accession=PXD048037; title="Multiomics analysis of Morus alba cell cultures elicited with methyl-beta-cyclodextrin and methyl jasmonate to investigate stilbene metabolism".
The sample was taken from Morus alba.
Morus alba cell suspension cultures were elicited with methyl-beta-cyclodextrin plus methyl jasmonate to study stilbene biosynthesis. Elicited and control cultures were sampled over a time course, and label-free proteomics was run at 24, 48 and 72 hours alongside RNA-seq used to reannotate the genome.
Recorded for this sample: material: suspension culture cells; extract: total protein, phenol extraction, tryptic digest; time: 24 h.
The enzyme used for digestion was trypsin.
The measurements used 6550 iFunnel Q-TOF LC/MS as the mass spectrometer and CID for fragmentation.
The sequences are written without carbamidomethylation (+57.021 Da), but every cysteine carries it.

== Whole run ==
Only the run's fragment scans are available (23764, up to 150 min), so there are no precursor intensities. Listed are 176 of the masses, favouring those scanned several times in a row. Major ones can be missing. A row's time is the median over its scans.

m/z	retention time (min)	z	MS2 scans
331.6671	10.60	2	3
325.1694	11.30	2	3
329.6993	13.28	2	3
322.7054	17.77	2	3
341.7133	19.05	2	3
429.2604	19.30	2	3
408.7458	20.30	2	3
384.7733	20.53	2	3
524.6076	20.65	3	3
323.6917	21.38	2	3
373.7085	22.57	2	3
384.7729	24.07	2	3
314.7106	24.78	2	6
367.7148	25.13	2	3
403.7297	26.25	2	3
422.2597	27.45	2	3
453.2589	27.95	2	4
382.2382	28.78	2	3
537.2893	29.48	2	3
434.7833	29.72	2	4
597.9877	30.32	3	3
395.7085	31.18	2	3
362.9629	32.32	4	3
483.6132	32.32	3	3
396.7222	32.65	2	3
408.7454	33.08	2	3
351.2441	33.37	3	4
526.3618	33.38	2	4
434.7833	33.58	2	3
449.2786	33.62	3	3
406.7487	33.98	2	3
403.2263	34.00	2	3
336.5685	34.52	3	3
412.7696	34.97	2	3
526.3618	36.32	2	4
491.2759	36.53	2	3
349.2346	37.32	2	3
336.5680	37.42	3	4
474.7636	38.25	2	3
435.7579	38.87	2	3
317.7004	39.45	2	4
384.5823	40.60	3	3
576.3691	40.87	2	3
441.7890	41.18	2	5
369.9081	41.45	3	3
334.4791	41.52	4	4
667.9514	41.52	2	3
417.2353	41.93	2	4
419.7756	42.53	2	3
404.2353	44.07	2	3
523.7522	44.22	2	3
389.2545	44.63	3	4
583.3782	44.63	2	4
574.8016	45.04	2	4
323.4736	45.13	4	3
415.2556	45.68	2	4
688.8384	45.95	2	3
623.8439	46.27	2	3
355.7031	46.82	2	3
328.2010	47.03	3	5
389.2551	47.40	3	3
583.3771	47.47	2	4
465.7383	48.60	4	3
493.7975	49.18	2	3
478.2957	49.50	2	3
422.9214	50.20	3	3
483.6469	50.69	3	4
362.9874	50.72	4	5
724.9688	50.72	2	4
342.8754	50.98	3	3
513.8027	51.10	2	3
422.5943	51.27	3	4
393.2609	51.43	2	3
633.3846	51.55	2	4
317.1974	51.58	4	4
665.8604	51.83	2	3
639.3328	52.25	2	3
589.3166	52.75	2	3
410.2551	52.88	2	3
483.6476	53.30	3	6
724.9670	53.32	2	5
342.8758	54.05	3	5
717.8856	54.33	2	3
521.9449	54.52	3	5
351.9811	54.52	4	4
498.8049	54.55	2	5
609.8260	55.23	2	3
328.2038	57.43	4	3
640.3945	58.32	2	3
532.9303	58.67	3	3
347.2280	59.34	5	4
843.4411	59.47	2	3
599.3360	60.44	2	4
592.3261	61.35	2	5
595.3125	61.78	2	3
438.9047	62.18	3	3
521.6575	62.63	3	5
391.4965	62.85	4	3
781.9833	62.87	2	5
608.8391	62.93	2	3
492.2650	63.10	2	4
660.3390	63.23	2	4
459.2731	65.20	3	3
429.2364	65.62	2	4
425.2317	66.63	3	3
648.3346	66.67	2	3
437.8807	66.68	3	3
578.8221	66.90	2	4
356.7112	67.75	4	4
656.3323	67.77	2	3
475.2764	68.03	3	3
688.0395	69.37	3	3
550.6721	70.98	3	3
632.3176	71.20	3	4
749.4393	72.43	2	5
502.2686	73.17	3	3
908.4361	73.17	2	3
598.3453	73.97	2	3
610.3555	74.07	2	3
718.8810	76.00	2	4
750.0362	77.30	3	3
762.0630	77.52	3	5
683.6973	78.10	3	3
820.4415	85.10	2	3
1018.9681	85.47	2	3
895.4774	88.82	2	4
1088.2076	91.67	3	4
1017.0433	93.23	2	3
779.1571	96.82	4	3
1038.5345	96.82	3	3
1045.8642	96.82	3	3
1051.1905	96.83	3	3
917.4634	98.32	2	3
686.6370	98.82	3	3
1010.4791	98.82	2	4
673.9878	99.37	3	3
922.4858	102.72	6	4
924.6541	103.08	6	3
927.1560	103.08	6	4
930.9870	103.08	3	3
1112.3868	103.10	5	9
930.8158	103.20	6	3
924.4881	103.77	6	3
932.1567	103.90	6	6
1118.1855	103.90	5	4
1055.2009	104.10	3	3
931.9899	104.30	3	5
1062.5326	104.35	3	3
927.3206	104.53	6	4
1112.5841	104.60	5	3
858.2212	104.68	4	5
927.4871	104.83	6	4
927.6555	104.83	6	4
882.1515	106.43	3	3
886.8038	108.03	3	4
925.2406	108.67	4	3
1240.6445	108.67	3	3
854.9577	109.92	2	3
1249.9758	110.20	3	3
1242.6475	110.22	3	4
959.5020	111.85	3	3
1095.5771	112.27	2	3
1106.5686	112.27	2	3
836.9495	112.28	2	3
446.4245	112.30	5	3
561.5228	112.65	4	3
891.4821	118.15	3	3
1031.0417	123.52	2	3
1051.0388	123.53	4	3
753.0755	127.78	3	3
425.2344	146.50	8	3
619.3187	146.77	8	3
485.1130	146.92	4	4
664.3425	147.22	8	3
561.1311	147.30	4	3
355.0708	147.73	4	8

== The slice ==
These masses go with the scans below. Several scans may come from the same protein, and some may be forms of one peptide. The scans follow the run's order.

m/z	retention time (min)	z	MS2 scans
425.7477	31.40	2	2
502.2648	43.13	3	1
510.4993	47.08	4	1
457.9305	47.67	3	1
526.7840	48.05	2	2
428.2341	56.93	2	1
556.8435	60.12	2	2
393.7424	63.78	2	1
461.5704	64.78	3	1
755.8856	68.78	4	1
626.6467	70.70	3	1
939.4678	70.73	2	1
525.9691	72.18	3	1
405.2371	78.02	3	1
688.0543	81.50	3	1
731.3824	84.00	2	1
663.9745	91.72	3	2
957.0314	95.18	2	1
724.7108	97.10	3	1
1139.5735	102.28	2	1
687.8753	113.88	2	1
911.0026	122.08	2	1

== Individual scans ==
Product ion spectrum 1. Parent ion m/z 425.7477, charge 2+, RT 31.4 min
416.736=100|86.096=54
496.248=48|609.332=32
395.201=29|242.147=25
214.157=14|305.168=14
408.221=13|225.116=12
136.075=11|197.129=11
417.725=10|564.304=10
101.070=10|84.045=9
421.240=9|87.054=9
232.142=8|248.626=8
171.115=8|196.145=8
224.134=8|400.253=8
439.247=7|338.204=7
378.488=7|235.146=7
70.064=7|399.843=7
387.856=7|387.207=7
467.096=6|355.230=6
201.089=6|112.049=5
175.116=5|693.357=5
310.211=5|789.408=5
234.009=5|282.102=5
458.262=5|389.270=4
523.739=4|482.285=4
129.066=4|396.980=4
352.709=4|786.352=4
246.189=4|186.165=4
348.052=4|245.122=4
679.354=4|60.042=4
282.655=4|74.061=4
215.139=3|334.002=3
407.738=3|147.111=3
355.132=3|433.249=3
Peptide call: QLLTYGR (highly likely, 90%)
Peak assignments:
416.736=100 precursor-H2O^2|86.096=54 imm. L/I
496.248=48 y4|609.332=32 y5
395.201=29 y3|242.147=25 b2
214.157=14 a2|305.168=14 y5^2
408.221=13 ?|225.116=12 ?
136.075=11 imm. Y|197.129=11 ?
417.725=10 ?|564.304=10 ?
101.070=10 a1|84.045=9 imm. Q-NH3
421.240=9 ?|87.054=9 ?
232.142=8 y2|248.626=8 y4^2
171.115=8 ?|196.145=8 ?
224.134=8 b2-H2O|400.253=8 ?
439.247=7 b4-NH3|338.204=7 b3-NH3
378.488=7 ?|235.146=7 ?
70.064=7 ?|399.843=7 ?
387.856=7 ?|387.207=7 ?
467.096=6 ?|355.230=6 b3
201.089=6 ?|112.049=5 ?
175.116=5 y1|693.357=5 ?
310.211=5 ?|789.408=5 ?
234.009=5 ?|282.102=5 ?
458.262=5 ?|389.270=4 ?
523.739=4 ?|482.285=4 ?
129.066=4 ?|396.980=4 ?
352.709=4 y6-H2O^2|786.352=4 ?
246.189=4 ?|186.165=4 ?
348.052=4 ?|245.122=4 ?
679.354=4 ?|60.042=4 ?
282.655=4 ?|74.061=4 ?
215.139=3 LT internal|334.002=3 ?
407.738=3 ?|147.111=3 ?
355.132=3 ?|433.249=3 ?

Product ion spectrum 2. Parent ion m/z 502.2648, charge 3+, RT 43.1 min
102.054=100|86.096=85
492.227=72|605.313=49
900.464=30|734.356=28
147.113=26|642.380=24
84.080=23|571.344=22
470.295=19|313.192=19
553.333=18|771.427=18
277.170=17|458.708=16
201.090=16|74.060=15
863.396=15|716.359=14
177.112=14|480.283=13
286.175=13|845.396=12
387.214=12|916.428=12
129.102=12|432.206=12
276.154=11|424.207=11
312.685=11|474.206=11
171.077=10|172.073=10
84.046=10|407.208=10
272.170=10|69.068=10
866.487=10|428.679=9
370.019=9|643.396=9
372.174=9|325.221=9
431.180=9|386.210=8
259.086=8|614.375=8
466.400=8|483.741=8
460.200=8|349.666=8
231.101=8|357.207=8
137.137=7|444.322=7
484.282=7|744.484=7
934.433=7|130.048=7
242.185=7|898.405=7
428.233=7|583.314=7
Peptide call: KLDLTAEELSEEK (almost certain, 99%)
Peak assignments:
102.054=100 imm. E|86.096=85 imm. L/I
492.227=72 y4|605.313=49 y5
900.464=30 b8|734.356=28 y6
147.113=26 y1|642.380=24 b6
84.080=23 imm. K-NH3|571.344=22 b5
470.295=19 b4|313.192=19 ?
553.333=18 b5-H2O|771.427=18 b7
277.170=17 b5-H2O^2|458.708=16 ?
201.090=16 ?|74.060=15 y1^2
863.396=15 y7|716.359=14 ?
177.112=14 ?|480.283=13 ?
286.175=13 b5^2|845.396=12 y7-H2O
387.214=12 ?|916.428=12 y8-H2O
129.102=12 y1-H2O|432.206=12 y7^2
276.154=11 y2|424.207=11 ?
312.685=11 b6-H2O^2|474.206=11 ?
171.077=10 ?|172.073=10 ?
84.046=10 imm. E-H2O|407.208=10 ?
272.170=10 ?|69.068=10 ?
866.487=10 ?|428.679=9 ?
370.019=9 ?|643.396=9 ?
372.174=9 EEL internal|325.221=9 ?
431.180=9 ?|386.210=8 b7^2
259.086=8 ?|614.375=8 ?
466.400=8 ?|483.741=8 ?
460.200=8 ?|349.666=8 ?
231.101=8 ?|357.207=8 b3
137.137=7 ?|444.322=7 ?
484.282=7 ?|744.484=7 ?
934.433=7 y8|130.048=7 ?
242.185=7 b2|898.405=7 ?
428.233=7 ?|583.314=7 ?

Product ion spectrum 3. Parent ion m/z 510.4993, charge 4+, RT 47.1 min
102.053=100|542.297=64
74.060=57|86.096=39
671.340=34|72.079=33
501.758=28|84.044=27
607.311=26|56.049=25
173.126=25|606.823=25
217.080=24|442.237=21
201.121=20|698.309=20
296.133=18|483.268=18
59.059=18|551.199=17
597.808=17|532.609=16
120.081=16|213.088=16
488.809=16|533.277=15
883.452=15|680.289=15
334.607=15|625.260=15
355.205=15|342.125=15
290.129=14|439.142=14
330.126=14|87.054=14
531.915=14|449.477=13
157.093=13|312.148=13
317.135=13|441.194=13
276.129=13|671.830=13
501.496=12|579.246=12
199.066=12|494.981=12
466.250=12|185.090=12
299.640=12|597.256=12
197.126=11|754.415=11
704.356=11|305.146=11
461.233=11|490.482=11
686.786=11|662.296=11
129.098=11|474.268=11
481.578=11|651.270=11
Peptide call: ASHAETTEESLESAIQHAK (almost certain, 99%)
Peak assignments:
102.053=100 imm. E|542.297=64 y10^2
74.060=57 y1^2|86.096=39 imm. L/I
671.340=34 y12^2|72.079=33 ?
501.758=28 ?|84.044=27 imm. E-H2O
607.311=26 ?|56.049=25 ?
173.126=25 ?|606.823=25 y11^2
217.080=24 ?|442.237=21 y8^2
201.121=20 y2-NH3|698.309=20 b7
296.133=18 b3|483.268=18 y4
59.059=18 ?|551.199=17 ?
597.808=17 y11-H2O^2|532.609=16 ?
120.081=16 ?|213.088=16 ?
488.809=16 ?|533.277=15 ?
883.452=15 y8|680.289=15 b7-H2O
334.607=15 ?|625.260=15 ?
355.205=15 y3|342.125=15 ?
290.129=14 b6-H2O^2|439.142=14 ?
330.126=14 ?|87.054=14 ?
531.915=14 ?|449.477=13 ?
157.093=13 ?|312.148=13 ?
317.135=13 ?|441.194=13 ?
276.129=13 ?|671.830=13 ?
501.496=12 ?|579.246=12 b6-H2O
199.066=12 ?|494.981=12 ?
466.250=12 y4-NH3|185.090=12 ?
299.640=12 ?|597.256=12 b6
197.126=11 ?|754.415=11 y7
704.356=11 ?|305.146=11 ?
461.233=11 ?|490.482=11 ?
686.786=11 b13^2|662.296=11 ?
129.098=11 ?|474.268=11 ?
481.578=11 y13^3|651.270=11 ?

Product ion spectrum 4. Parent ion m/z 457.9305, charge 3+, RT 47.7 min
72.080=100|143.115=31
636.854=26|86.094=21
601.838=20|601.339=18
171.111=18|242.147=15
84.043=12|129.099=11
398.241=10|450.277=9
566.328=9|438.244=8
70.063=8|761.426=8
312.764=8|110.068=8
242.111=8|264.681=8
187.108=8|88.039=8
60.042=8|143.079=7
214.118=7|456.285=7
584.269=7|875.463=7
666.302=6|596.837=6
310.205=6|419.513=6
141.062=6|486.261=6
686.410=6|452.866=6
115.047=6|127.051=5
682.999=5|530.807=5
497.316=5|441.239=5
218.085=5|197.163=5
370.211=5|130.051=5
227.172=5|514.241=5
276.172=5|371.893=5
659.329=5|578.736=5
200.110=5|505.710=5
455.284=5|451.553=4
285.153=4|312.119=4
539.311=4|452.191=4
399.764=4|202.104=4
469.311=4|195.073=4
Peptide call: VAAAALNPVDFKR (more likely than not, 65%) / VAAAAINPVDFKR (less likely, 35%)
Peak assignments under the best match:
72.080=100 imm. V|143.115=31 a2
636.854=26 y12^2|86.094=21 imm. L/I
601.838=20 y11^2+i|601.339=18 y11^2
171.111=18 b2|242.147=15 b3
84.043=12 ?|129.099=11 ?
398.241=10 ?|450.277=9 y3
566.328=9 ?|438.244=8 y7^2
70.063=8 imm. P|761.426=8 y6
312.764=8 ?|110.068=8 ?
242.111=8 ?|264.681=8 ?
187.108=8 ?|88.039=8 imm. D
60.042=8 ?|143.079=7 AA internal
214.118=7 AAA internal|456.285=7 ?
584.269=7 ?|875.463=7 y7
666.302=6 ?|596.837=6 ?
310.205=6 ?|419.513=6 ?
141.062=6 ?|486.261=6 y8-NH3^2
686.410=6 ?|452.866=6 ?
115.047=6 ?|127.051=5 ?
682.999=5 ?|530.807=5 ?
497.316=5 b6|441.239=5 ?
218.085=5 ?|197.163=5 ?
370.211=5 ?|130.051=5 ?
227.172=5 ?|514.241=5 ?
276.172=5 ?|371.893=5 ?
659.329=5 ?|578.736=5 ?
200.110=5 ?|505.710=5 ?
455.284=5 ?|451.553=4 ?
285.153=4 AAAA internal|312.119=4 ?
539.311=4 ?|452.191=4 ?
399.764=4 ?|202.104=4 ?
469.311=4 a6|195.073=4 ?

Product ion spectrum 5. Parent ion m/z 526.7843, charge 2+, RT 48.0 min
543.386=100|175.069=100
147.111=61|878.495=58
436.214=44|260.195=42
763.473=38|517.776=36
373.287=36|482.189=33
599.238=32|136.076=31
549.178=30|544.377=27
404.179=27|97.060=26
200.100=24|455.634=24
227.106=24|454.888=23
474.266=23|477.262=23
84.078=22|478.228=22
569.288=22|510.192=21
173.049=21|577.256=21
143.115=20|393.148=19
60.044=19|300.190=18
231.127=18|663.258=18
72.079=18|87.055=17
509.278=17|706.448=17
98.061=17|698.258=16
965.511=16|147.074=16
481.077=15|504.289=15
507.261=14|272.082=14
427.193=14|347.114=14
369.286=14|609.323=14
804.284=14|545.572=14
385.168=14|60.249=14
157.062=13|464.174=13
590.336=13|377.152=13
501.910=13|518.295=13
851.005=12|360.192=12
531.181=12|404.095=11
Peptide call: not identified

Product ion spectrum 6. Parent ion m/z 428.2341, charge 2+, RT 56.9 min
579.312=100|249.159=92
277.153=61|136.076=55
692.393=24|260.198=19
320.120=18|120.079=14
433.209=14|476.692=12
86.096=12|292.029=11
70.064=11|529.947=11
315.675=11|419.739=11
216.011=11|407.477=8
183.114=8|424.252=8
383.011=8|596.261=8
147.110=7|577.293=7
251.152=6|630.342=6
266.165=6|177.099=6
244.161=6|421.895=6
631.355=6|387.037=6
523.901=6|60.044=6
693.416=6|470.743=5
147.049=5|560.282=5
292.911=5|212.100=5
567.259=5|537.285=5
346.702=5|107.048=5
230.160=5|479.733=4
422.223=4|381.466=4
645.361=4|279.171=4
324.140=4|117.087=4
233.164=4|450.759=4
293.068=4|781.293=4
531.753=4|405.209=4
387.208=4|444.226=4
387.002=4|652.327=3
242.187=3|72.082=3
Peptide call: YLGFDIK (more likely than not, 70%) / something else (less likely, 30%)
Peak assignments:
579.312=100 y5|249.159=92 a2
277.153=61 b2|136.076=55 imm. Y
692.393=24 y6|260.198=19 y2
320.120=18 GFD internal|120.079=14 imm. F
433.209=14 LGFD internal|476.692=12 ?
86.096=12 imm. L/I|292.029=11 ?
70.064=11 ?|529.947=11 ?
315.675=11 ?|419.739=11 ?
216.011=11 ?|407.477=8 ?
183.114=8 ?|424.252=8 ?
383.011=8 ?|596.261=8 b5
147.110=7 y1|577.293=7 ?
251.152=6 ?|630.342=6 ?
266.165=6 ?|177.099=6 ?
244.161=6 ?|421.895=6 ?
631.355=6 ?|387.037=6 ?
523.901=6 ?|60.044=6 ?
693.416=6 ?|470.743=5 ?
147.049=5 ?|560.282=5 ?
292.911=5 ?|212.100=5 ?
567.259=5 ?|537.285=5 ?
346.702=5 y6^2|107.048=5 ?
230.160=5 ?|479.733=4 ?
422.223=4 ?|381.466=4 ?
645.361=4 ?|279.171=4 ?
324.140=4 ?|117.087=4 ?
233.164=4 ?|450.759=4 ?
293.068=4 ?|781.293=4 ?
531.753=4 ?|405.209=4 ?
387.208=4 ?|444.226=4 ?
387.002=4 ?|652.327=3 ?
242.187=3 y2-H2O|72.082=3 ?

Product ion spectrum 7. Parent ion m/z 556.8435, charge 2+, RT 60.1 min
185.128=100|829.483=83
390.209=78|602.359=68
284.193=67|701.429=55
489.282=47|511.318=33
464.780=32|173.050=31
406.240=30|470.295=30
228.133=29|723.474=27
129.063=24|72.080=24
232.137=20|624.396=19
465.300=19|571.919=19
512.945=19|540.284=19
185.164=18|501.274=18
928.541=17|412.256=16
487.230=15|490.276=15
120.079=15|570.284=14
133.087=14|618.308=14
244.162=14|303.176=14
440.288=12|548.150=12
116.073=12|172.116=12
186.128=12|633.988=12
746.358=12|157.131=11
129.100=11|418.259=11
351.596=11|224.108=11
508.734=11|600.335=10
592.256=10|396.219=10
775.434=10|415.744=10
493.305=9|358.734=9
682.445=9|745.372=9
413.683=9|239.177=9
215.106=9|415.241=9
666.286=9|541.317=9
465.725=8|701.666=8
Peptide call: ALVQVLVSAGR (almost certain, 99%)
Peak assignments:
185.128=100 b2|829.483=83 y8
390.209=78 y4|602.359=68 y6
284.193=67 b3|701.429=55 y7
489.282=47 y5|511.318=33 b5
464.780=32 y9^2|173.050=31 ?
406.240=30 y8-H2O^2|470.295=30 ?
228.133=29 VQ internal|723.474=27 b7
129.063=24 ?|72.080=24 imm. V
232.137=20 y2|624.396=19 b6
465.300=19 ?|571.919=19 ?
512.945=19 ?|540.284=19 ?
185.164=18 ?|501.274=18 ?
928.541=17 y9|412.256=16 b4
487.230=15 ?|490.276=15 ?
120.079=15 ?|570.284=14 ?
133.087=14 ?|618.308=14 ?
244.162=14 ?|303.176=14 y3
440.288=12 LVQV internal|548.150=12 ?
116.073=12 ?|172.116=12 ?
186.128=12 ?|633.988=12 ?
746.358=12 ?|157.131=11 a2
129.100=11 ?|418.259=11 ?
351.596=11 ?|224.108=11 ?
508.734=11 ?|600.335=10 ?
592.256=10 ?|396.219=10 ?
775.434=10 ?|415.744=10 ?
493.305=9 b5-H2O|358.734=9 ?
682.445=9 ?|745.372=9 ?
413.683=9 ?|239.177=9 ?
215.106=9 ?|415.241=9 y8^2
666.286=9 ?|541.317=9 ?
465.725=8 ?|701.666=8 ?

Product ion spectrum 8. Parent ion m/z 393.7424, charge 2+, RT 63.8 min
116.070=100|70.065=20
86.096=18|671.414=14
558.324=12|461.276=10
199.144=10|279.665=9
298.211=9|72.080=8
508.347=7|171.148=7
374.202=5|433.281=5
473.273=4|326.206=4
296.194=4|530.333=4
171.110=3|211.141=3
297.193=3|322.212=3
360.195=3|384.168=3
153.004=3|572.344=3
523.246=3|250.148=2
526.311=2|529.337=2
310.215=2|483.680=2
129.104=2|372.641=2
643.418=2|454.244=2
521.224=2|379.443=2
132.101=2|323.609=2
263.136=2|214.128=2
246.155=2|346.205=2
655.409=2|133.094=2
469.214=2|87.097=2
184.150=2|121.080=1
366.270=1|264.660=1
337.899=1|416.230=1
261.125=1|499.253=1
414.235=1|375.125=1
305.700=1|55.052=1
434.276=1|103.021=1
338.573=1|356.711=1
Peptide call: VVVYPIP (highly likely, 85%) / something else (less likely, 15%)
Peak assignments:
116.070=100 y1|70.065=20 imm. P
86.096=18 imm. L/I|671.414=14 b6
558.324=12 b5|461.276=10 b4
199.144=10 b2|279.665=9 ?
298.211=9 b3|72.080=8 imm. V
508.347=7 ?|171.148=7 a2
374.202=5 ?|433.281=5 a4
473.273=4 VYPI internal|326.206=4 y3
296.194=4 ?|530.333=4 a5
171.110=3 ?|211.141=3 ?
297.193=3 ?|322.212=3 ?
360.195=3 ?|384.168=3 ?
153.004=3 ?|572.344=3 ?
523.246=3 ?|250.148=2 ?
526.311=2 ?|529.337=2 ?
310.215=2 ?|483.680=2 ?
129.104=2 ?|372.641=2 ?
643.418=2 a6|454.244=2 ?
521.224=2 ?|379.443=2 ?
132.101=2 ?|323.609=2 ?
263.136=2 VY internal|214.128=2 ?
246.155=2 ?|346.205=2 ?
655.409=2 ?|133.094=2 ?
469.214=2 ?|87.097=2 ?
184.150=2 ?|121.080=1 ?
366.270=1 ?|264.660=1 ?
337.899=1 ?|416.230=1 ?
261.125=1 ?|499.253=1 ?
414.235=1 ?|375.125=1 ?
305.700=1 ?|55.052=1 ?
434.276=1 ?|103.021=1 ?
338.573=1 ?|356.711=1 ?

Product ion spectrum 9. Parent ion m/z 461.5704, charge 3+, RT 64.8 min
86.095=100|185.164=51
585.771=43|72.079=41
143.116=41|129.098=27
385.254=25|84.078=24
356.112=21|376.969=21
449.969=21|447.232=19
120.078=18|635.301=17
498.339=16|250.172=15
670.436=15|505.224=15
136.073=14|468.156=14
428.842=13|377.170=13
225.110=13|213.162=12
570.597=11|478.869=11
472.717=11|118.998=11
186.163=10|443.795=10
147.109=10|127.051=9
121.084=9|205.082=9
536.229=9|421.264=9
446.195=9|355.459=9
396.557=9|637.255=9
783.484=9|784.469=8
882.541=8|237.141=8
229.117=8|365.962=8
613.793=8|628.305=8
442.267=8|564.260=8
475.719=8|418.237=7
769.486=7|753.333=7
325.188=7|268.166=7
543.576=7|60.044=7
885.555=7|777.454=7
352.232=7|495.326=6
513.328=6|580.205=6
Peptide call: unidentified

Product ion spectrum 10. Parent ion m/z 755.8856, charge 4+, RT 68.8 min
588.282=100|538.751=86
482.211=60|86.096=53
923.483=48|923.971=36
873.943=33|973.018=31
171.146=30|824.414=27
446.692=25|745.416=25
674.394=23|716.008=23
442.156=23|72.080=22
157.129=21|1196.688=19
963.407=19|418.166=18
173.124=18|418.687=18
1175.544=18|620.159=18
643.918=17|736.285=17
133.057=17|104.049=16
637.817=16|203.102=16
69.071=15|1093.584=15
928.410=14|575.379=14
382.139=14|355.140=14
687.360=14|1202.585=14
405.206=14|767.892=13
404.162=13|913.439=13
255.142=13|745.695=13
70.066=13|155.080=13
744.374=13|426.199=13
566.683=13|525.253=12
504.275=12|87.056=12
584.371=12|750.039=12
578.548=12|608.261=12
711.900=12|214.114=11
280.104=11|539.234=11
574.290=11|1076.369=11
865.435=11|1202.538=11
Peptide call: [Formyl]-SMTHHNVGALVVVNSEEDKSIAGIVTER (about even, 40%) / S[Formyl]MTHHNVGALVVVNSEEDKSIAGIVTER (less likely, 25%) / SMT[Formyl]HHNVGALVVVNSEEDKSIAGIVTER (less likely, 10%) / something else (less likely, 25%)
Peak assignments under the best match:
588.282=100 b11^2|538.751=86 b10^2
482.211=60 b9^2|86.096=53 imm. L/I
923.483=48 y17^2|923.971=36 ?
873.943=33 y16^2|973.018=31 y18^2
171.146=30 ?|824.414=27 y15^2
446.692=25 b8^2|745.416=25 y7
674.394=23 y6|716.008=23 ?
442.156=23 ?|72.080=22 imm. V
157.129=21 ?|1196.688=19 ?
963.407=19 b9|418.166=18 ?
173.124=18 ?|418.687=18 ?
1175.544=18 b11|620.159=18 ?
643.918=17 ?|736.285=17 b6
133.057=17 ?|104.049=16 ?
637.817=16 b12^2|203.102=16 ?
69.071=15 ?|1093.584=15 y21^2
928.410=14 ?|575.379=14 ?
382.139=14 ?|355.140=14 ?
687.360=14 b13^2|1202.585=14 b23^2
405.206=14 y3|767.892=13 ?
404.162=13 ?|913.439=13 ?
255.142=13 ?|745.695=13 ?
70.066=13 ?|155.080=13 ?
744.374=13 b14^2|426.199=13 ?
566.683=13 ?|525.253=12 ?
504.275=12 y4|87.056=12 imm. N
584.371=12 ?|750.039=12 ?
578.548=12 ?|608.261=12 ?
711.900=12 ?|214.114=11 ?
280.104=11 ?|539.234=11 ?
574.290=11 ?|1076.369=11 ?
865.435=11 y16-NH3^2|1202.538=11 ?

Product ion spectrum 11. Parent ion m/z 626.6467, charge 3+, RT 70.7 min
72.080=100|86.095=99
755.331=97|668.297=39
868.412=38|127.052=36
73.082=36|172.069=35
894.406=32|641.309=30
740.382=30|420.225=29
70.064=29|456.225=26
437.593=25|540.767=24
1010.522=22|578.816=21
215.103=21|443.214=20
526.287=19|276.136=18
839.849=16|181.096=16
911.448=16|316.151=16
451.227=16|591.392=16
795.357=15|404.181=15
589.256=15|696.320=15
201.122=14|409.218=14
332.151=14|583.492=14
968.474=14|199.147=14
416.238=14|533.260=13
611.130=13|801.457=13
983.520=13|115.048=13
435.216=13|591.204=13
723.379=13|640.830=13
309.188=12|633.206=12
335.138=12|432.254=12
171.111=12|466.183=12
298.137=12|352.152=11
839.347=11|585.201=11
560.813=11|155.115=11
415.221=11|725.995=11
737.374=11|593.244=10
Peptide call: GNPTVEVDVVLSDGSFSR (highly likely, 90%)
Peak assignments:
72.080=100 imm. V|86.095=99 imm. L/I
755.331=97 y7|668.297=39 y6
868.412=38 y8|127.052=36 ?
73.082=36 ?|172.069=35 b2
894.406=32 b9-NH3|641.309=30 PTVEVD internal
740.382=30 ?|420.225=29 ?
70.064=29 imm. P|456.225=26 ?
437.593=25 ?|540.767=24 ?
1010.522=22 b10|578.816=21 ?
215.103=21 VD internal|443.214=20 VEVD internal
526.287=19 PTVEV internal|276.136=18 ?
839.849=16 ?|181.096=16 ?
911.448=16 b9|316.151=16 LSD internal
451.227=16 b5-H2O|591.392=16 ?
795.357=15 b8-NH3|404.181=15 ?
589.256=15 ?|696.320=15 ?
201.122=14 TV internal|409.218=14 y3
332.151=14 ?|583.492=14 ?
968.474=14 ?|199.147=14 ?
416.238=14 ?|533.260=13 ?
611.130=13 ?|801.457=13 ?
983.520=13 ?|115.048=13 ?
435.216=13 ?|591.204=13 ?
723.379=13 ?|640.830=13 y12^2
309.188=12 ?|633.206=12 ?
335.138=12 ?|432.254=12 ?
171.111=12 ?|466.183=12 ?
298.137=12 LSD-H2O internal|352.152=11 ?
839.347=11 ?|585.201=11 ?
560.813=11 ?|155.115=11 ?
415.221=11 ?|725.995=11 ?
737.374=11 ?|593.244=10 ?

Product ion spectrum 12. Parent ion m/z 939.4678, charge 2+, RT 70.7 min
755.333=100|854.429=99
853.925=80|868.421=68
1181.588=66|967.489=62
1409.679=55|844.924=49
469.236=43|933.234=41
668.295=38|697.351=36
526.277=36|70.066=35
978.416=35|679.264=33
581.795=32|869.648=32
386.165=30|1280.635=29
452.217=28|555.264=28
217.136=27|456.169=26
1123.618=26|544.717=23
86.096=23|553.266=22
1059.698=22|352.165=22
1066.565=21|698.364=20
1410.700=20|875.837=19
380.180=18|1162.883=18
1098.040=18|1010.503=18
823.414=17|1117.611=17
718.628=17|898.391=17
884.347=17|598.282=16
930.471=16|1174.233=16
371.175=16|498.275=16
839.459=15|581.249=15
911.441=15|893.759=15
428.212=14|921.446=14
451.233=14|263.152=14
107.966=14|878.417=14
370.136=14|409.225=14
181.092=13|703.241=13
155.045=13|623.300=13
Same neutral mass as scan 11, at another charge and at about the same time. Shared peaks include that scan's b9, b10, y3, y6, y7 and y8.
Peptide call: GNPTVEVDVVLSDGSFSR (almost certain, 99%)
Peak assignments:
755.333=100 y7|854.429=99 y16^2+i
853.925=80 y16^2|868.421=68 y8
1181.588=66 y11|967.489=62 y9
1409.679=55 y13|844.924=49 y16-H2O^2
469.236=43 b5|933.234=41 ?
668.295=38 y6|697.351=36 b7
526.277=36 ?|70.066=35 imm. P
978.416=35 ?|679.264=33 ?
581.795=32 ?|869.648=32 ?
386.165=30 ?|1280.635=29 y12
452.217=28 b5-NH3|555.264=28 ?
217.136=27 ?|456.169=26 ?
1123.618=26 b11|544.717=23 ?
86.096=23 imm. L/I|553.266=22 y5
1059.698=22 ?|352.165=22 b4-H2O
1066.565=21 y10|698.364=20 ?
1410.700=20 ?|875.837=19 ?
380.180=18 ?|1162.883=18 ?
1098.040=18 ?|1010.503=18 b10
823.414=17 ?|1117.611=17 ?
718.628=17 ?|898.391=17 ?
884.347=17 ?|598.282=16 b6
930.471=16 precursor-H2O^2|1174.233=16 ?
371.175=16 ?|498.275=16 ?
839.459=15 ?|581.249=15 b6-NH3
911.441=15 b9|893.759=15 ?
428.212=14 ?|921.446=14 ?
451.233=14 b5-H2O|263.152=14 ?
107.966=14 ?|878.417=14 ?
370.136=14 ?|409.225=14 y3
181.092=13 ?|703.241=13 ?
155.045=13 b2-NH3|623.300=13 ?

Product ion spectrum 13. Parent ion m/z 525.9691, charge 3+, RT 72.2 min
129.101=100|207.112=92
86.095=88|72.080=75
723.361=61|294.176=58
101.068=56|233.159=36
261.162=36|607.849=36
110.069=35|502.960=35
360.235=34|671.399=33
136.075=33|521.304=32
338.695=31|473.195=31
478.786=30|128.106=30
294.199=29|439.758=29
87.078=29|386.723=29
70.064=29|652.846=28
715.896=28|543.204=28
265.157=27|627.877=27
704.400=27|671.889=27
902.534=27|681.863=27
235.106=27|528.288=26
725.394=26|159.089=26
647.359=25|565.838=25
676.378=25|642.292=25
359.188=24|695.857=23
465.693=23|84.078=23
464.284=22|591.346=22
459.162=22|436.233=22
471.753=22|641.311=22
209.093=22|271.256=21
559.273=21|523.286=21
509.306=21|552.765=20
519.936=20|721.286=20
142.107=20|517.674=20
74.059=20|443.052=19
Peptide call: AYKDTLLHLGGLFK (highly likely, 90%)
Peak assignments:
129.101=100 y1-H2O|207.112=92 a2
86.095=88 imm. L/I|72.080=75 ?
723.361=61 ?|294.176=58 y2
101.068=56 ?|233.159=36 ?
261.162=36 ?|607.849=36 ?
110.069=35 imm. H|502.960=35 ?
360.235=34 ?|671.399=33 y12^2
136.075=33 imm. Y|521.304=32 y5
338.695=31 ?|473.195=31 ?
478.786=30 ?|128.106=30 ?
294.199=29 ?|439.758=29 ?
87.078=29 ?|386.723=29 ?
70.064=29 ?|652.846=28 ?
715.896=28 ?|543.204=28 ?
265.157=27 ?|627.877=27 ?
704.400=27 ?|671.889=27 ?
902.534=27 ?|681.863=27 ?
235.106=27 b2|528.288=26 b9^2
725.394=26 ?|159.089=26 ?
647.359=25 ?|565.838=25 ?
676.378=25 ?|642.292=25 ?
359.188=24 ?|695.857=23 ?
465.693=23 ?|84.078=23 ?
464.284=22 y4|591.346=22 ?
459.162=22 ?|436.233=22 ?
471.753=22 b8^2|641.311=22 ?
209.093=22 ?|271.256=21 ?
559.273=21 ?|523.286=21 ?
509.306=21 ?|552.765=20 ?
519.936=20 ?|721.286=20 ?
142.107=20 ?|517.674=20 ?
74.059=20 y1^2|443.052=19 ?

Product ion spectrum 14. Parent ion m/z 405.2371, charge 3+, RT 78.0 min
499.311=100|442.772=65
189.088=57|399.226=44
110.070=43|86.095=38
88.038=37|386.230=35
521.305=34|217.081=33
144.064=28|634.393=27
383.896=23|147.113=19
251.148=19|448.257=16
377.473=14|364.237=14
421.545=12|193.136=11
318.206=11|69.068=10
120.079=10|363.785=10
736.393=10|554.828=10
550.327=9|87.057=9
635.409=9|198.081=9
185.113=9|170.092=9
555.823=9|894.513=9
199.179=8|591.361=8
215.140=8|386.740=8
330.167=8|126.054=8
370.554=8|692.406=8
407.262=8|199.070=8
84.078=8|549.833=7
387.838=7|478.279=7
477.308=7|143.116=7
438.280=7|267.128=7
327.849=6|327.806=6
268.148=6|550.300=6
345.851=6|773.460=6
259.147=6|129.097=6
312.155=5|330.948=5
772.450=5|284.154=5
Peptide call: DTLLHLGGLFK (almost certain, 99%)
Peak assignments:
499.311=100 y9^2|442.772=65 y8^2
189.088=57 a2|399.226=44 precursor-H2O^3
110.070=43 imm. H|86.095=38 imm. L/I
88.038=37 a1|386.230=35 y7^2
521.305=34 y5|217.081=33 b2
144.064=28 ?|634.393=27 y6
383.896=23 ?|147.113=19 y1
251.148=19 LH internal|448.257=16 ?
377.473=14 ?|364.237=14 ?
421.545=12 ?|193.136=11 ?
318.206=11 ?|69.068=10 ?
120.079=10 imm. F|363.785=10 ?
736.393=10 ?|554.828=10 ?
550.327=9 ?|87.057=9 ?
635.409=9 ?|198.081=9 ?
185.113=9 ?|170.092=9 ?
555.823=9 ?|894.513=9 ?
199.179=8 ?|591.361=8 ?
215.140=8 TL internal|386.740=8 ?
330.167=8 b3|126.054=8 ?
370.554=8 ?|692.406=8 ?
407.262=8 y3|199.070=8 b2-H2O
84.078=8 ?|549.833=7 y10^2
387.838=7 ?|478.279=7 ?
477.308=7 ?|143.116=7 ?
438.280=7 ?|267.128=7 ?
327.849=6 ?|327.806=6 ?
268.148=6 ?|550.300=6 ?
345.851=6 ?|773.460=6 ?
259.147=6 ?|129.097=6 ?
312.155=5 b3-H2O|330.948=5 ?
772.450=5 ?|284.154=5 ?

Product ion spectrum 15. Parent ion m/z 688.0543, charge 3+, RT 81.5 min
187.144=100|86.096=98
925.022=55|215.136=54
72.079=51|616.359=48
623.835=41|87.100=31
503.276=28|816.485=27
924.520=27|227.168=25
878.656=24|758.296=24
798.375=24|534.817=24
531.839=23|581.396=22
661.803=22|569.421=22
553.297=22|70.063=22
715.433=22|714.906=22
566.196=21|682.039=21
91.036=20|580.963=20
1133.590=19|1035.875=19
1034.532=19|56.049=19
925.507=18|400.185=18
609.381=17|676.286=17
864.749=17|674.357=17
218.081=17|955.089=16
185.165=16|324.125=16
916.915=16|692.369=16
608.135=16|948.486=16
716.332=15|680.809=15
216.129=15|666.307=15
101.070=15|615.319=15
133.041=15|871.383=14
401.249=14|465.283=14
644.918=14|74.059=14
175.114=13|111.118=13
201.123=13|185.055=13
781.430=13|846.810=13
Peptide call: TIGLATHADPGVLTVLIQDK (highly likely, 90%)
Peak assignments:
187.144=100 a2|86.096=98 imm. L/I
925.022=55 y18^2+i|215.136=54 b2
72.079=51 imm. V|616.359=48 y5
623.835=41 b13^2|87.100=31 ?
503.276=28 y4|816.485=27 y7
924.520=27 y18^2|227.168=25 ?
878.656=24 ?|758.296=24 ?
798.375=24 ?|534.817=24 y10-NH3^2
531.839=23 ?|581.396=22 ?
661.803=22 ?|569.421=22 ?
553.297=22 ?|70.063=22 imm. P
715.433=22 y6|714.906=22 b15-H2O^2
566.196=21 ?|682.039=21 precursor-H2O^3
91.036=20 ?|580.963=20 ?
1133.590=19 b12|1035.875=19 ?
1034.532=19 b11|56.049=19 ?
925.507=18 ?|400.185=18 ?
609.381=17 ?|676.286=17 ?
864.749=17 ?|674.357=17 b14^2
218.081=17 ?|955.089=16 ?
185.165=16 ?|324.125=16 HAD internal
916.915=16 ?|692.369=16 ?
608.135=16 ?|948.486=16 ?
716.332=15 ?|680.809=15 ?
216.129=15 ?|666.307=15 ?
101.070=15 imm. Q|615.319=15 ?
133.041=15 ?|871.383=14 ?
401.249=14 ?|465.283=14 y8^2
644.918=14 ?|74.059=14 y1^2
175.114=13 ?|111.118=13 ?
201.123=13 TV internal|185.055=13 ?
781.430=13 ?|846.810=13 ?

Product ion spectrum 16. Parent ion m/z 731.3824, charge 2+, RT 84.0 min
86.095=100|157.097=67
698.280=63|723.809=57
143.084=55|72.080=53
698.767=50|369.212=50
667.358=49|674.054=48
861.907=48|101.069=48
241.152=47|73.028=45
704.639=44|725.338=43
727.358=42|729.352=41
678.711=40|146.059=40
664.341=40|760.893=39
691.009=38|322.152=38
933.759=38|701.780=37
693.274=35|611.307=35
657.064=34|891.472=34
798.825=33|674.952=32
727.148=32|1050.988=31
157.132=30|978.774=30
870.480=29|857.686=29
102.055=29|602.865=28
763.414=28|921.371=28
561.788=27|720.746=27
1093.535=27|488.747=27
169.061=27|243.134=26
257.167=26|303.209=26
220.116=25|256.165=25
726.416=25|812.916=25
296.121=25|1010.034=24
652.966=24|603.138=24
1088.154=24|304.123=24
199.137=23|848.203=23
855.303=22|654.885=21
Peptide call: not identified

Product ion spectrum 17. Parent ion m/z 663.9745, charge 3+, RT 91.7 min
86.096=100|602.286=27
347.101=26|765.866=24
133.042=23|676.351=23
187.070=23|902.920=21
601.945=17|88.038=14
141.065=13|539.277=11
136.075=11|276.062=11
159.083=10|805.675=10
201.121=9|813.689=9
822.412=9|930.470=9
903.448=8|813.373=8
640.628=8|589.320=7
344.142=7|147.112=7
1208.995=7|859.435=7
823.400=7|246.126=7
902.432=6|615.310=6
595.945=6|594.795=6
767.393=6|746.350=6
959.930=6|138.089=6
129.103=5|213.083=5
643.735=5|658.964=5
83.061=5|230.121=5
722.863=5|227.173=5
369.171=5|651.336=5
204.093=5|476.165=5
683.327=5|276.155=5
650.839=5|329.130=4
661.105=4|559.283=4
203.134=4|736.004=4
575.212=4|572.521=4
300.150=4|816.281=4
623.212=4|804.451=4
Peptide call: ADCLDDLAWAIMHETTK (almost certain, 99%)
Peak assignments:
86.096=100 imm. L/I|602.286=27 ?
347.101=26 b3|765.866=24 y13^2
133.042=23 imm. C(cam)|676.351=23 ?
187.070=23 b2|902.920=21 ?
601.945=17 ?|88.038=14 imm. D
141.065=13 ?|539.277=11 ?
136.075=11 ?|276.062=11 ?
159.083=10 ?|805.675=10 ?
201.121=9 ?|813.689=9 ?
822.412=9 y14^2|930.470=9 y8
903.448=8 ?|813.373=8 ?
640.628=8 ?|589.320=7 ?
344.142=7 ?|147.112=7 y1
1208.995=7 ?|859.435=7 y7
823.400=7 ?|246.126=7 ?
902.432=6 y15^2|615.310=6 y5
595.945=6 ?|594.795=6 ?
767.393=6 ?|746.350=6 y6
959.930=6 y16^2|138.089=6 ?
129.103=5 y1-H2O|213.083=5 ?
643.735=5 ?|658.964=5 ?
83.061=5 ?|230.121=5 ?
722.863=5 ?|227.173=5 ?
369.171=5 ?|651.336=5 y11^2+i
204.093=5 ?|476.165=5 ?
683.327=5 ?|276.155=5 ?
650.839=5 y11^2|329.130=4 ?
661.105=4 ?|559.283=4 ?
203.134=4 ?|736.004=4 ?
575.212=4 b5|572.521=4 ?
300.150=4 ?|816.281=4 ?
623.212=4 ?|804.451=4 ?

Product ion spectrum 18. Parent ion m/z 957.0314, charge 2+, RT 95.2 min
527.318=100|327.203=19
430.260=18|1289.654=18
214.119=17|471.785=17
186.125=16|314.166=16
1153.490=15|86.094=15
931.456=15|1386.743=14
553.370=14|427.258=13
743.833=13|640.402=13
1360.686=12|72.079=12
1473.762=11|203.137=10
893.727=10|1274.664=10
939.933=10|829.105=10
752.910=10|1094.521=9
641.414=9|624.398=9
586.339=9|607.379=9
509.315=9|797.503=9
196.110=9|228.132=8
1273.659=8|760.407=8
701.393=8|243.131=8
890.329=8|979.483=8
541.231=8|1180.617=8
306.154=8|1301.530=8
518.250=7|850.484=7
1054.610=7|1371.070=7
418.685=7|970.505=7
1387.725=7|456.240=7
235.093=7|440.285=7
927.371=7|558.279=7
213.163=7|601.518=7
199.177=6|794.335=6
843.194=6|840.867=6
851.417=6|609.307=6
Peptide call: NVILLACDAFGVLPPVSK (almost certain, 99%)
Peak assignments:
527.318=100 y5|327.203=19 b3
430.260=18 y4|1289.654=18 y12
214.119=17 b2|471.785=17 ?
186.125=16 a2|314.166=16 ?
1153.490=15 ?|86.094=15 imm. L/I
931.456=15 ?|1386.743=14 b13
553.370=14 b5|427.258=13 ?
743.833=13 ?|640.402=13 y6
1360.686=12 y13|72.079=12 imm. V
1473.762=11 y14|203.137=10 ?
893.727=10 ?|1274.664=10 b12+i
939.933=10 ?|829.105=10 ?
752.910=10 ?|1094.521=9 ?
641.414=9 ?|624.398=9 ?
586.339=9 ?|607.379=9 b6-NH3
509.315=9 ?|797.503=9 ?
196.110=9 b2-H2O|228.132=8 ?
1273.659=8 b12|760.407=8 ?
701.393=8 ?|243.131=8 ?
890.329=8 ?|979.483=8 ?
541.231=8 ?|1180.617=8 ?
306.154=8 ?|1301.530=8 ?
518.250=7 ?|850.484=7 y16^2
1054.610=7 ?|1371.070=7 ?
418.685=7 ?|970.505=7 b9
1387.725=7 ?|456.240=7 ?
235.093=7 ?|440.285=7 b4
927.371=7 ?|558.279=7 ?
213.163=7 ?|601.518=7 ?
199.177=6 ?|794.335=6 ?
843.194=6 ?|840.867=6 ?
851.417=6 ?|609.307=6 ?

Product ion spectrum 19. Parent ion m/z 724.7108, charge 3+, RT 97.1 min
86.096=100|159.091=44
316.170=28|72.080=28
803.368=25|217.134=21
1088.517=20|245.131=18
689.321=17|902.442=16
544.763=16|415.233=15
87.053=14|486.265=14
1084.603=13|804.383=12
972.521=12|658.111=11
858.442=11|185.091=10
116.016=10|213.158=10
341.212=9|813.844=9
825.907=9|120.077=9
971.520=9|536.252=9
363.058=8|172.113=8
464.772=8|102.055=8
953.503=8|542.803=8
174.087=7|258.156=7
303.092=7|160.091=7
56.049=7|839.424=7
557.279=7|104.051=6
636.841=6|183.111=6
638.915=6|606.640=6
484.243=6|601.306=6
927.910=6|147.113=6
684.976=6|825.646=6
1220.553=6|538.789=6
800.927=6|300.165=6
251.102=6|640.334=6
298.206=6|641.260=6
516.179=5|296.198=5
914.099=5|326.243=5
Peptide call: MLAVLESNILWVNPDCGLK (almost certain, 99%)
Peak assignments:
86.096=100 imm. L/I|159.091=44 imm. W
316.170=28 b3|72.080=28 imm. V
803.368=25 y7|217.134=21 a2
1088.517=20 y9|245.131=18 b2
689.321=17 y6|902.442=16 y8
544.763=16 y9^2|415.233=15 b4
87.053=14 ?|486.265=14 ?
1084.603=13 b10|804.383=12 ?
972.521=12 ?|658.111=11 ?
858.442=11 b8|185.091=10 ?
116.016=10 ?|213.158=10 VL internal
341.212=9 ?|813.844=9 ?
825.907=9 ?|120.077=9 ?
971.520=9 b9|536.252=9 y9-NH3^2
363.058=8 ?|172.113=8 ?
464.772=8 ?|102.055=8 imm. E
953.503=8 b9-H2O|542.803=8 ?
174.087=7 ?|258.156=7 ?
303.092=7 ?|160.091=7 ?
56.049=7 ?|839.424=7 ?
557.279=7 ?|104.051=6 imm. M
636.841=6 ?|183.111=6 ?
638.915=6 ?|606.640=6 ?
484.243=6 ?|601.306=6 y10^2
927.910=6 ?|147.113=6 y1
684.976=6 ?|825.646=6 ?
1220.553=6 ?|538.789=6 ?
800.927=6 ?|300.165=6 ?
251.102=6 ?|640.334=6 ?
298.206=6 ?|641.260=6 ?
516.179=5 ?|296.198=5 ?
914.099=5 ?|326.243=5 ?

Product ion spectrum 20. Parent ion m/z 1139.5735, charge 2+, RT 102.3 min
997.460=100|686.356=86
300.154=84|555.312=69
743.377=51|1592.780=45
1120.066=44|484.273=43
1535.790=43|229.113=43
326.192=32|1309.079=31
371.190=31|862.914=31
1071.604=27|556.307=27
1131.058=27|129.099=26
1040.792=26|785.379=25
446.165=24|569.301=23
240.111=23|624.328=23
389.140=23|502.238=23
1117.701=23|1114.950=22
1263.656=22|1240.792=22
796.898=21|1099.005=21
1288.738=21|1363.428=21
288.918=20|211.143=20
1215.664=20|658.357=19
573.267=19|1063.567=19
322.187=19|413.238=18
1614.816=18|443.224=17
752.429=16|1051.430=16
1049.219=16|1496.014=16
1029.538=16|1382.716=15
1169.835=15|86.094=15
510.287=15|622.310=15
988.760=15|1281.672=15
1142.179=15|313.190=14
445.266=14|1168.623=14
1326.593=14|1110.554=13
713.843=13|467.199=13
Peptide call: unassigned

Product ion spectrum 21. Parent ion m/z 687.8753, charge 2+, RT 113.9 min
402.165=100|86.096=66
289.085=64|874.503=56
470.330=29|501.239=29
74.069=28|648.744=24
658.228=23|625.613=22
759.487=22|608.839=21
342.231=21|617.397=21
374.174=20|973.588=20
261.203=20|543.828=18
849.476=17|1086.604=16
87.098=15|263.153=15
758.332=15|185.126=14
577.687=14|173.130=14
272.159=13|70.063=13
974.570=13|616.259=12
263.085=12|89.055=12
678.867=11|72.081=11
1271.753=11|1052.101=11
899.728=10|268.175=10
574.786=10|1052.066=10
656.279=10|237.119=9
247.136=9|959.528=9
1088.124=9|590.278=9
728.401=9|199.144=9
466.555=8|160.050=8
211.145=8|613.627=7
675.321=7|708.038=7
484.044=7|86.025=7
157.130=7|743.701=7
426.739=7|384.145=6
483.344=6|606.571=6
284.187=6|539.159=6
Peptide call: [Formyl]-MELVDAAFPLLK (highly likely, 90%)
Peak assignments:
402.165=100 b3|86.096=66 imm. L/I
289.085=64 b2|874.503=56 y8
470.330=29 y4|501.239=29 b4
74.069=28 ?|648.744=24 ?
658.228=23 ?|625.613=22 ?
759.487=22 y7|608.839=21 ?
342.231=21 ?|617.397=21 y5
374.174=20 a3|973.588=20 y9
261.203=20 ?|543.828=18 y10^2
849.476=17 ?|1086.604=16 ?
87.098=15 imm. L/I+i|263.153=15 ?
758.332=15 b7|185.126=14 ?
577.687=14 ?|173.130=14 ?
272.159=13 ?|70.063=13 imm. P
974.570=13 ?|616.259=12 b5
263.085=12 ?|89.055=12 ?
678.867=11 precursor-H2O^2|72.081=11 imm. V
1271.753=11 ?|1052.101=11 ?
899.728=10 ?|268.175=10 ?
574.786=10 ?|1052.066=10 ?
656.279=10 ?|237.119=9 ?
247.136=9 ?|959.528=9 ?
1088.124=9 ?|590.278=9 ?
728.401=9 ?|199.144=9 ?
466.555=8 ?|160.050=8 ?
211.145=8 PL internal|613.627=7 ?
675.321=7 ?|708.038=7 ?
484.044=7 ?|86.025=7 ?
157.130=7 ?|743.701=7 ?
426.739=7 ?|384.145=6 ?
483.344=6 ?|606.571=6 ?
284.187=6 ?|539.159=6 ?

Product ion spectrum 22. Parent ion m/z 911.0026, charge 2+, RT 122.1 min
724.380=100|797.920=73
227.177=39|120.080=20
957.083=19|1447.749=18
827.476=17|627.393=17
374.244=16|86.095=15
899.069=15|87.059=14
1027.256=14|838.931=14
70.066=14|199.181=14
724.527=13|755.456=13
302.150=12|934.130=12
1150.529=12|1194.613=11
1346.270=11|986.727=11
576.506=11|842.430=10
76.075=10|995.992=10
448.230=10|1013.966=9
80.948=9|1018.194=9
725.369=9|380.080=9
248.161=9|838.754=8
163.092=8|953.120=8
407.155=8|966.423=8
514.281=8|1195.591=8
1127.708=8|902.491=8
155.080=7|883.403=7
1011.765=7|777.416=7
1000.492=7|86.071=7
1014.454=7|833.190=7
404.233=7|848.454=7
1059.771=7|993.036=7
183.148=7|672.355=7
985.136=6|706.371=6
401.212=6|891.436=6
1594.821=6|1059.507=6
Peptide call: LIFPGVGAFAAAMDVLTK (highly likely, 90%)
Peak assignments:
724.380=100 y15^2|797.920=73 y16^2
227.177=39 b2|120.080=20 imm. F
957.083=19 ?|1447.749=18 y15
827.476=17 ?|627.393=17 b6
374.244=16 b3|86.095=15 imm. L/I
899.069=15 ?|87.059=14 ?
1027.256=14 ?|838.931=14 ?
70.066=14 imm. P|199.181=14 a2
724.527=13 ?|755.456=13 b8
302.150=12 FPG internal|934.130=12 ?
1150.529=12 ?|1194.613=11 y12
1346.270=11 ?|986.727=11 ?
576.506=11 ?|842.430=10 ?
76.075=10 ?|995.992=10 ?
448.230=10 ?|1013.966=9 ?
80.948=9 ?|1018.194=9 ?
725.369=9 ?|380.080=9 ?
248.161=9 y2|838.754=8 ?
163.092=8 ?|953.120=8 ?
407.155=8 ?|966.423=8 ?
514.281=8 ?|1195.591=8 ?
1127.708=8 ?|902.491=8 precursor-NH3^2
155.080=7 PG internal|883.403=7 ?
1011.765=7 ?|777.416=7 y7
1000.492=7 ?|86.071=7 ?
1014.454=7 ?|833.190=7 ?
404.233=7 ?|848.454=7 y8
1059.771=7 ?|993.036=7 ?
183.148=7 ?|672.355=7 ?
985.136=6 ?|706.371=6 y6
401.212=6 ?|891.436=6 ?
1594.821=6 y16|1059.507=6 ?

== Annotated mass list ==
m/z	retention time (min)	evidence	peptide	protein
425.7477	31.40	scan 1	QLLTYGR	mitochondrial processing peptidase (W9QID6)
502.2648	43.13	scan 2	KLDLTAEELSEEK	Malate dehydrogenase (W9RPQ1)
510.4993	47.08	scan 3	ASHAETTEESLESAIQHAK	Pyruvate kinase (W9RZ26)
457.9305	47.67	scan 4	VAAAALNPVDFKR (I or L uncertain)	a variant or close relative of Quinone oxidoreductase-like protein (W9SPT9)
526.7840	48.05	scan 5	unlabelled	-
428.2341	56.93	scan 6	YLGFDIK (uncertain)	Imidazole glycerol phosphate synthase hisHF (W9R2X5), if the peptide is right
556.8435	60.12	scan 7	ALVQVLVSAGR	5'-nucleotidase surE (W9QLZ8)
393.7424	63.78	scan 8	VVVYPIP	Quinone oxidoreductase-like protein (W9SPT9)
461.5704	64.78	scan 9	unlabelled	-
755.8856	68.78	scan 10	[Formyl]-SMTHHNVGALVVVNSEEDKSIAGIVTER (only a guess)	CBS domain-containing protein CBSX3 (W9R5S5), if the peptide is right
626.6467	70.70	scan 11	GNPTVEVDVVLSDGSFSR	phosphopyruvate hydratase (W9R689)
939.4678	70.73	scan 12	GNPTVEVDVVLSDGSFSR	phosphopyruvate hydratase (W9R689)
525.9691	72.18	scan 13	AYKDTLLHLGGLFK	phosphoenolpyruvate carboxykinase (ATP) (W9RZL3)
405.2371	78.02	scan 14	DTLLHLGGLFK	phosphoenolpyruvate carboxykinase (ATP) (W9RZL3)
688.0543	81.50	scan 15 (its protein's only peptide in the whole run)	TIGLATHADPGVLTVLIQDK	1-aminocyclopropane-1-carboxylate oxidase-1-like protein (W9S808) (rests on one peptide)
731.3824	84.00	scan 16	unlabelled	-
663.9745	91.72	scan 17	ADCLDDLAWAIMHETTK	mitochondrial processing peptidase (W9QID6)
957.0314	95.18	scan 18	NVILLACDAFGVLPPVSK	phosphoenolpyruvate carboxykinase (ATP) (W9RZL3)
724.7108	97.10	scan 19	MLAVLESNILWVNPDCGLK	5-methyltetrahydropteroyltriglutamate--homocysteine S-methyltransferase (W9R640)
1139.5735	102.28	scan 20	unlabelled	-
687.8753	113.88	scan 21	[Formyl]-MELVDAAFPLLK	Malate dehydrogenase (W9RPQ1)
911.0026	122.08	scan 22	LIFPGVGAFAAAMDVLTK	Imidazole glycerol phosphate synthase hisHF (W9R2X5)

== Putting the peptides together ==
- Scans 1 and 17: 2 peptides of mitochondrial processing peptidase (L484_021009, W9QID6, Morus notabilis). These scans cover residues 416-432 and 470-476 of its 534 residues.
- Scans 2 and 21: 2 peptides of Malate dehydrogenase (L484_021433, W9RPQ1, Morus notabilis). These scans cover residues 57-68 and 313-325 of its 333 residues.
- Scans 4 and 8: 2 peptides of Quinone oxidoreductase-like protein (L484_020498, W9SPT9, Morus notabilis) or of its close relatives.
- Scans 13, 14 and 18: 3 peptides of phosphoenolpyruvate carboxykinase (ATP) (L484_025529, W9RZL3, Morus notabilis). These scans cover residues 473-490 and 626-639 of its 667 residues.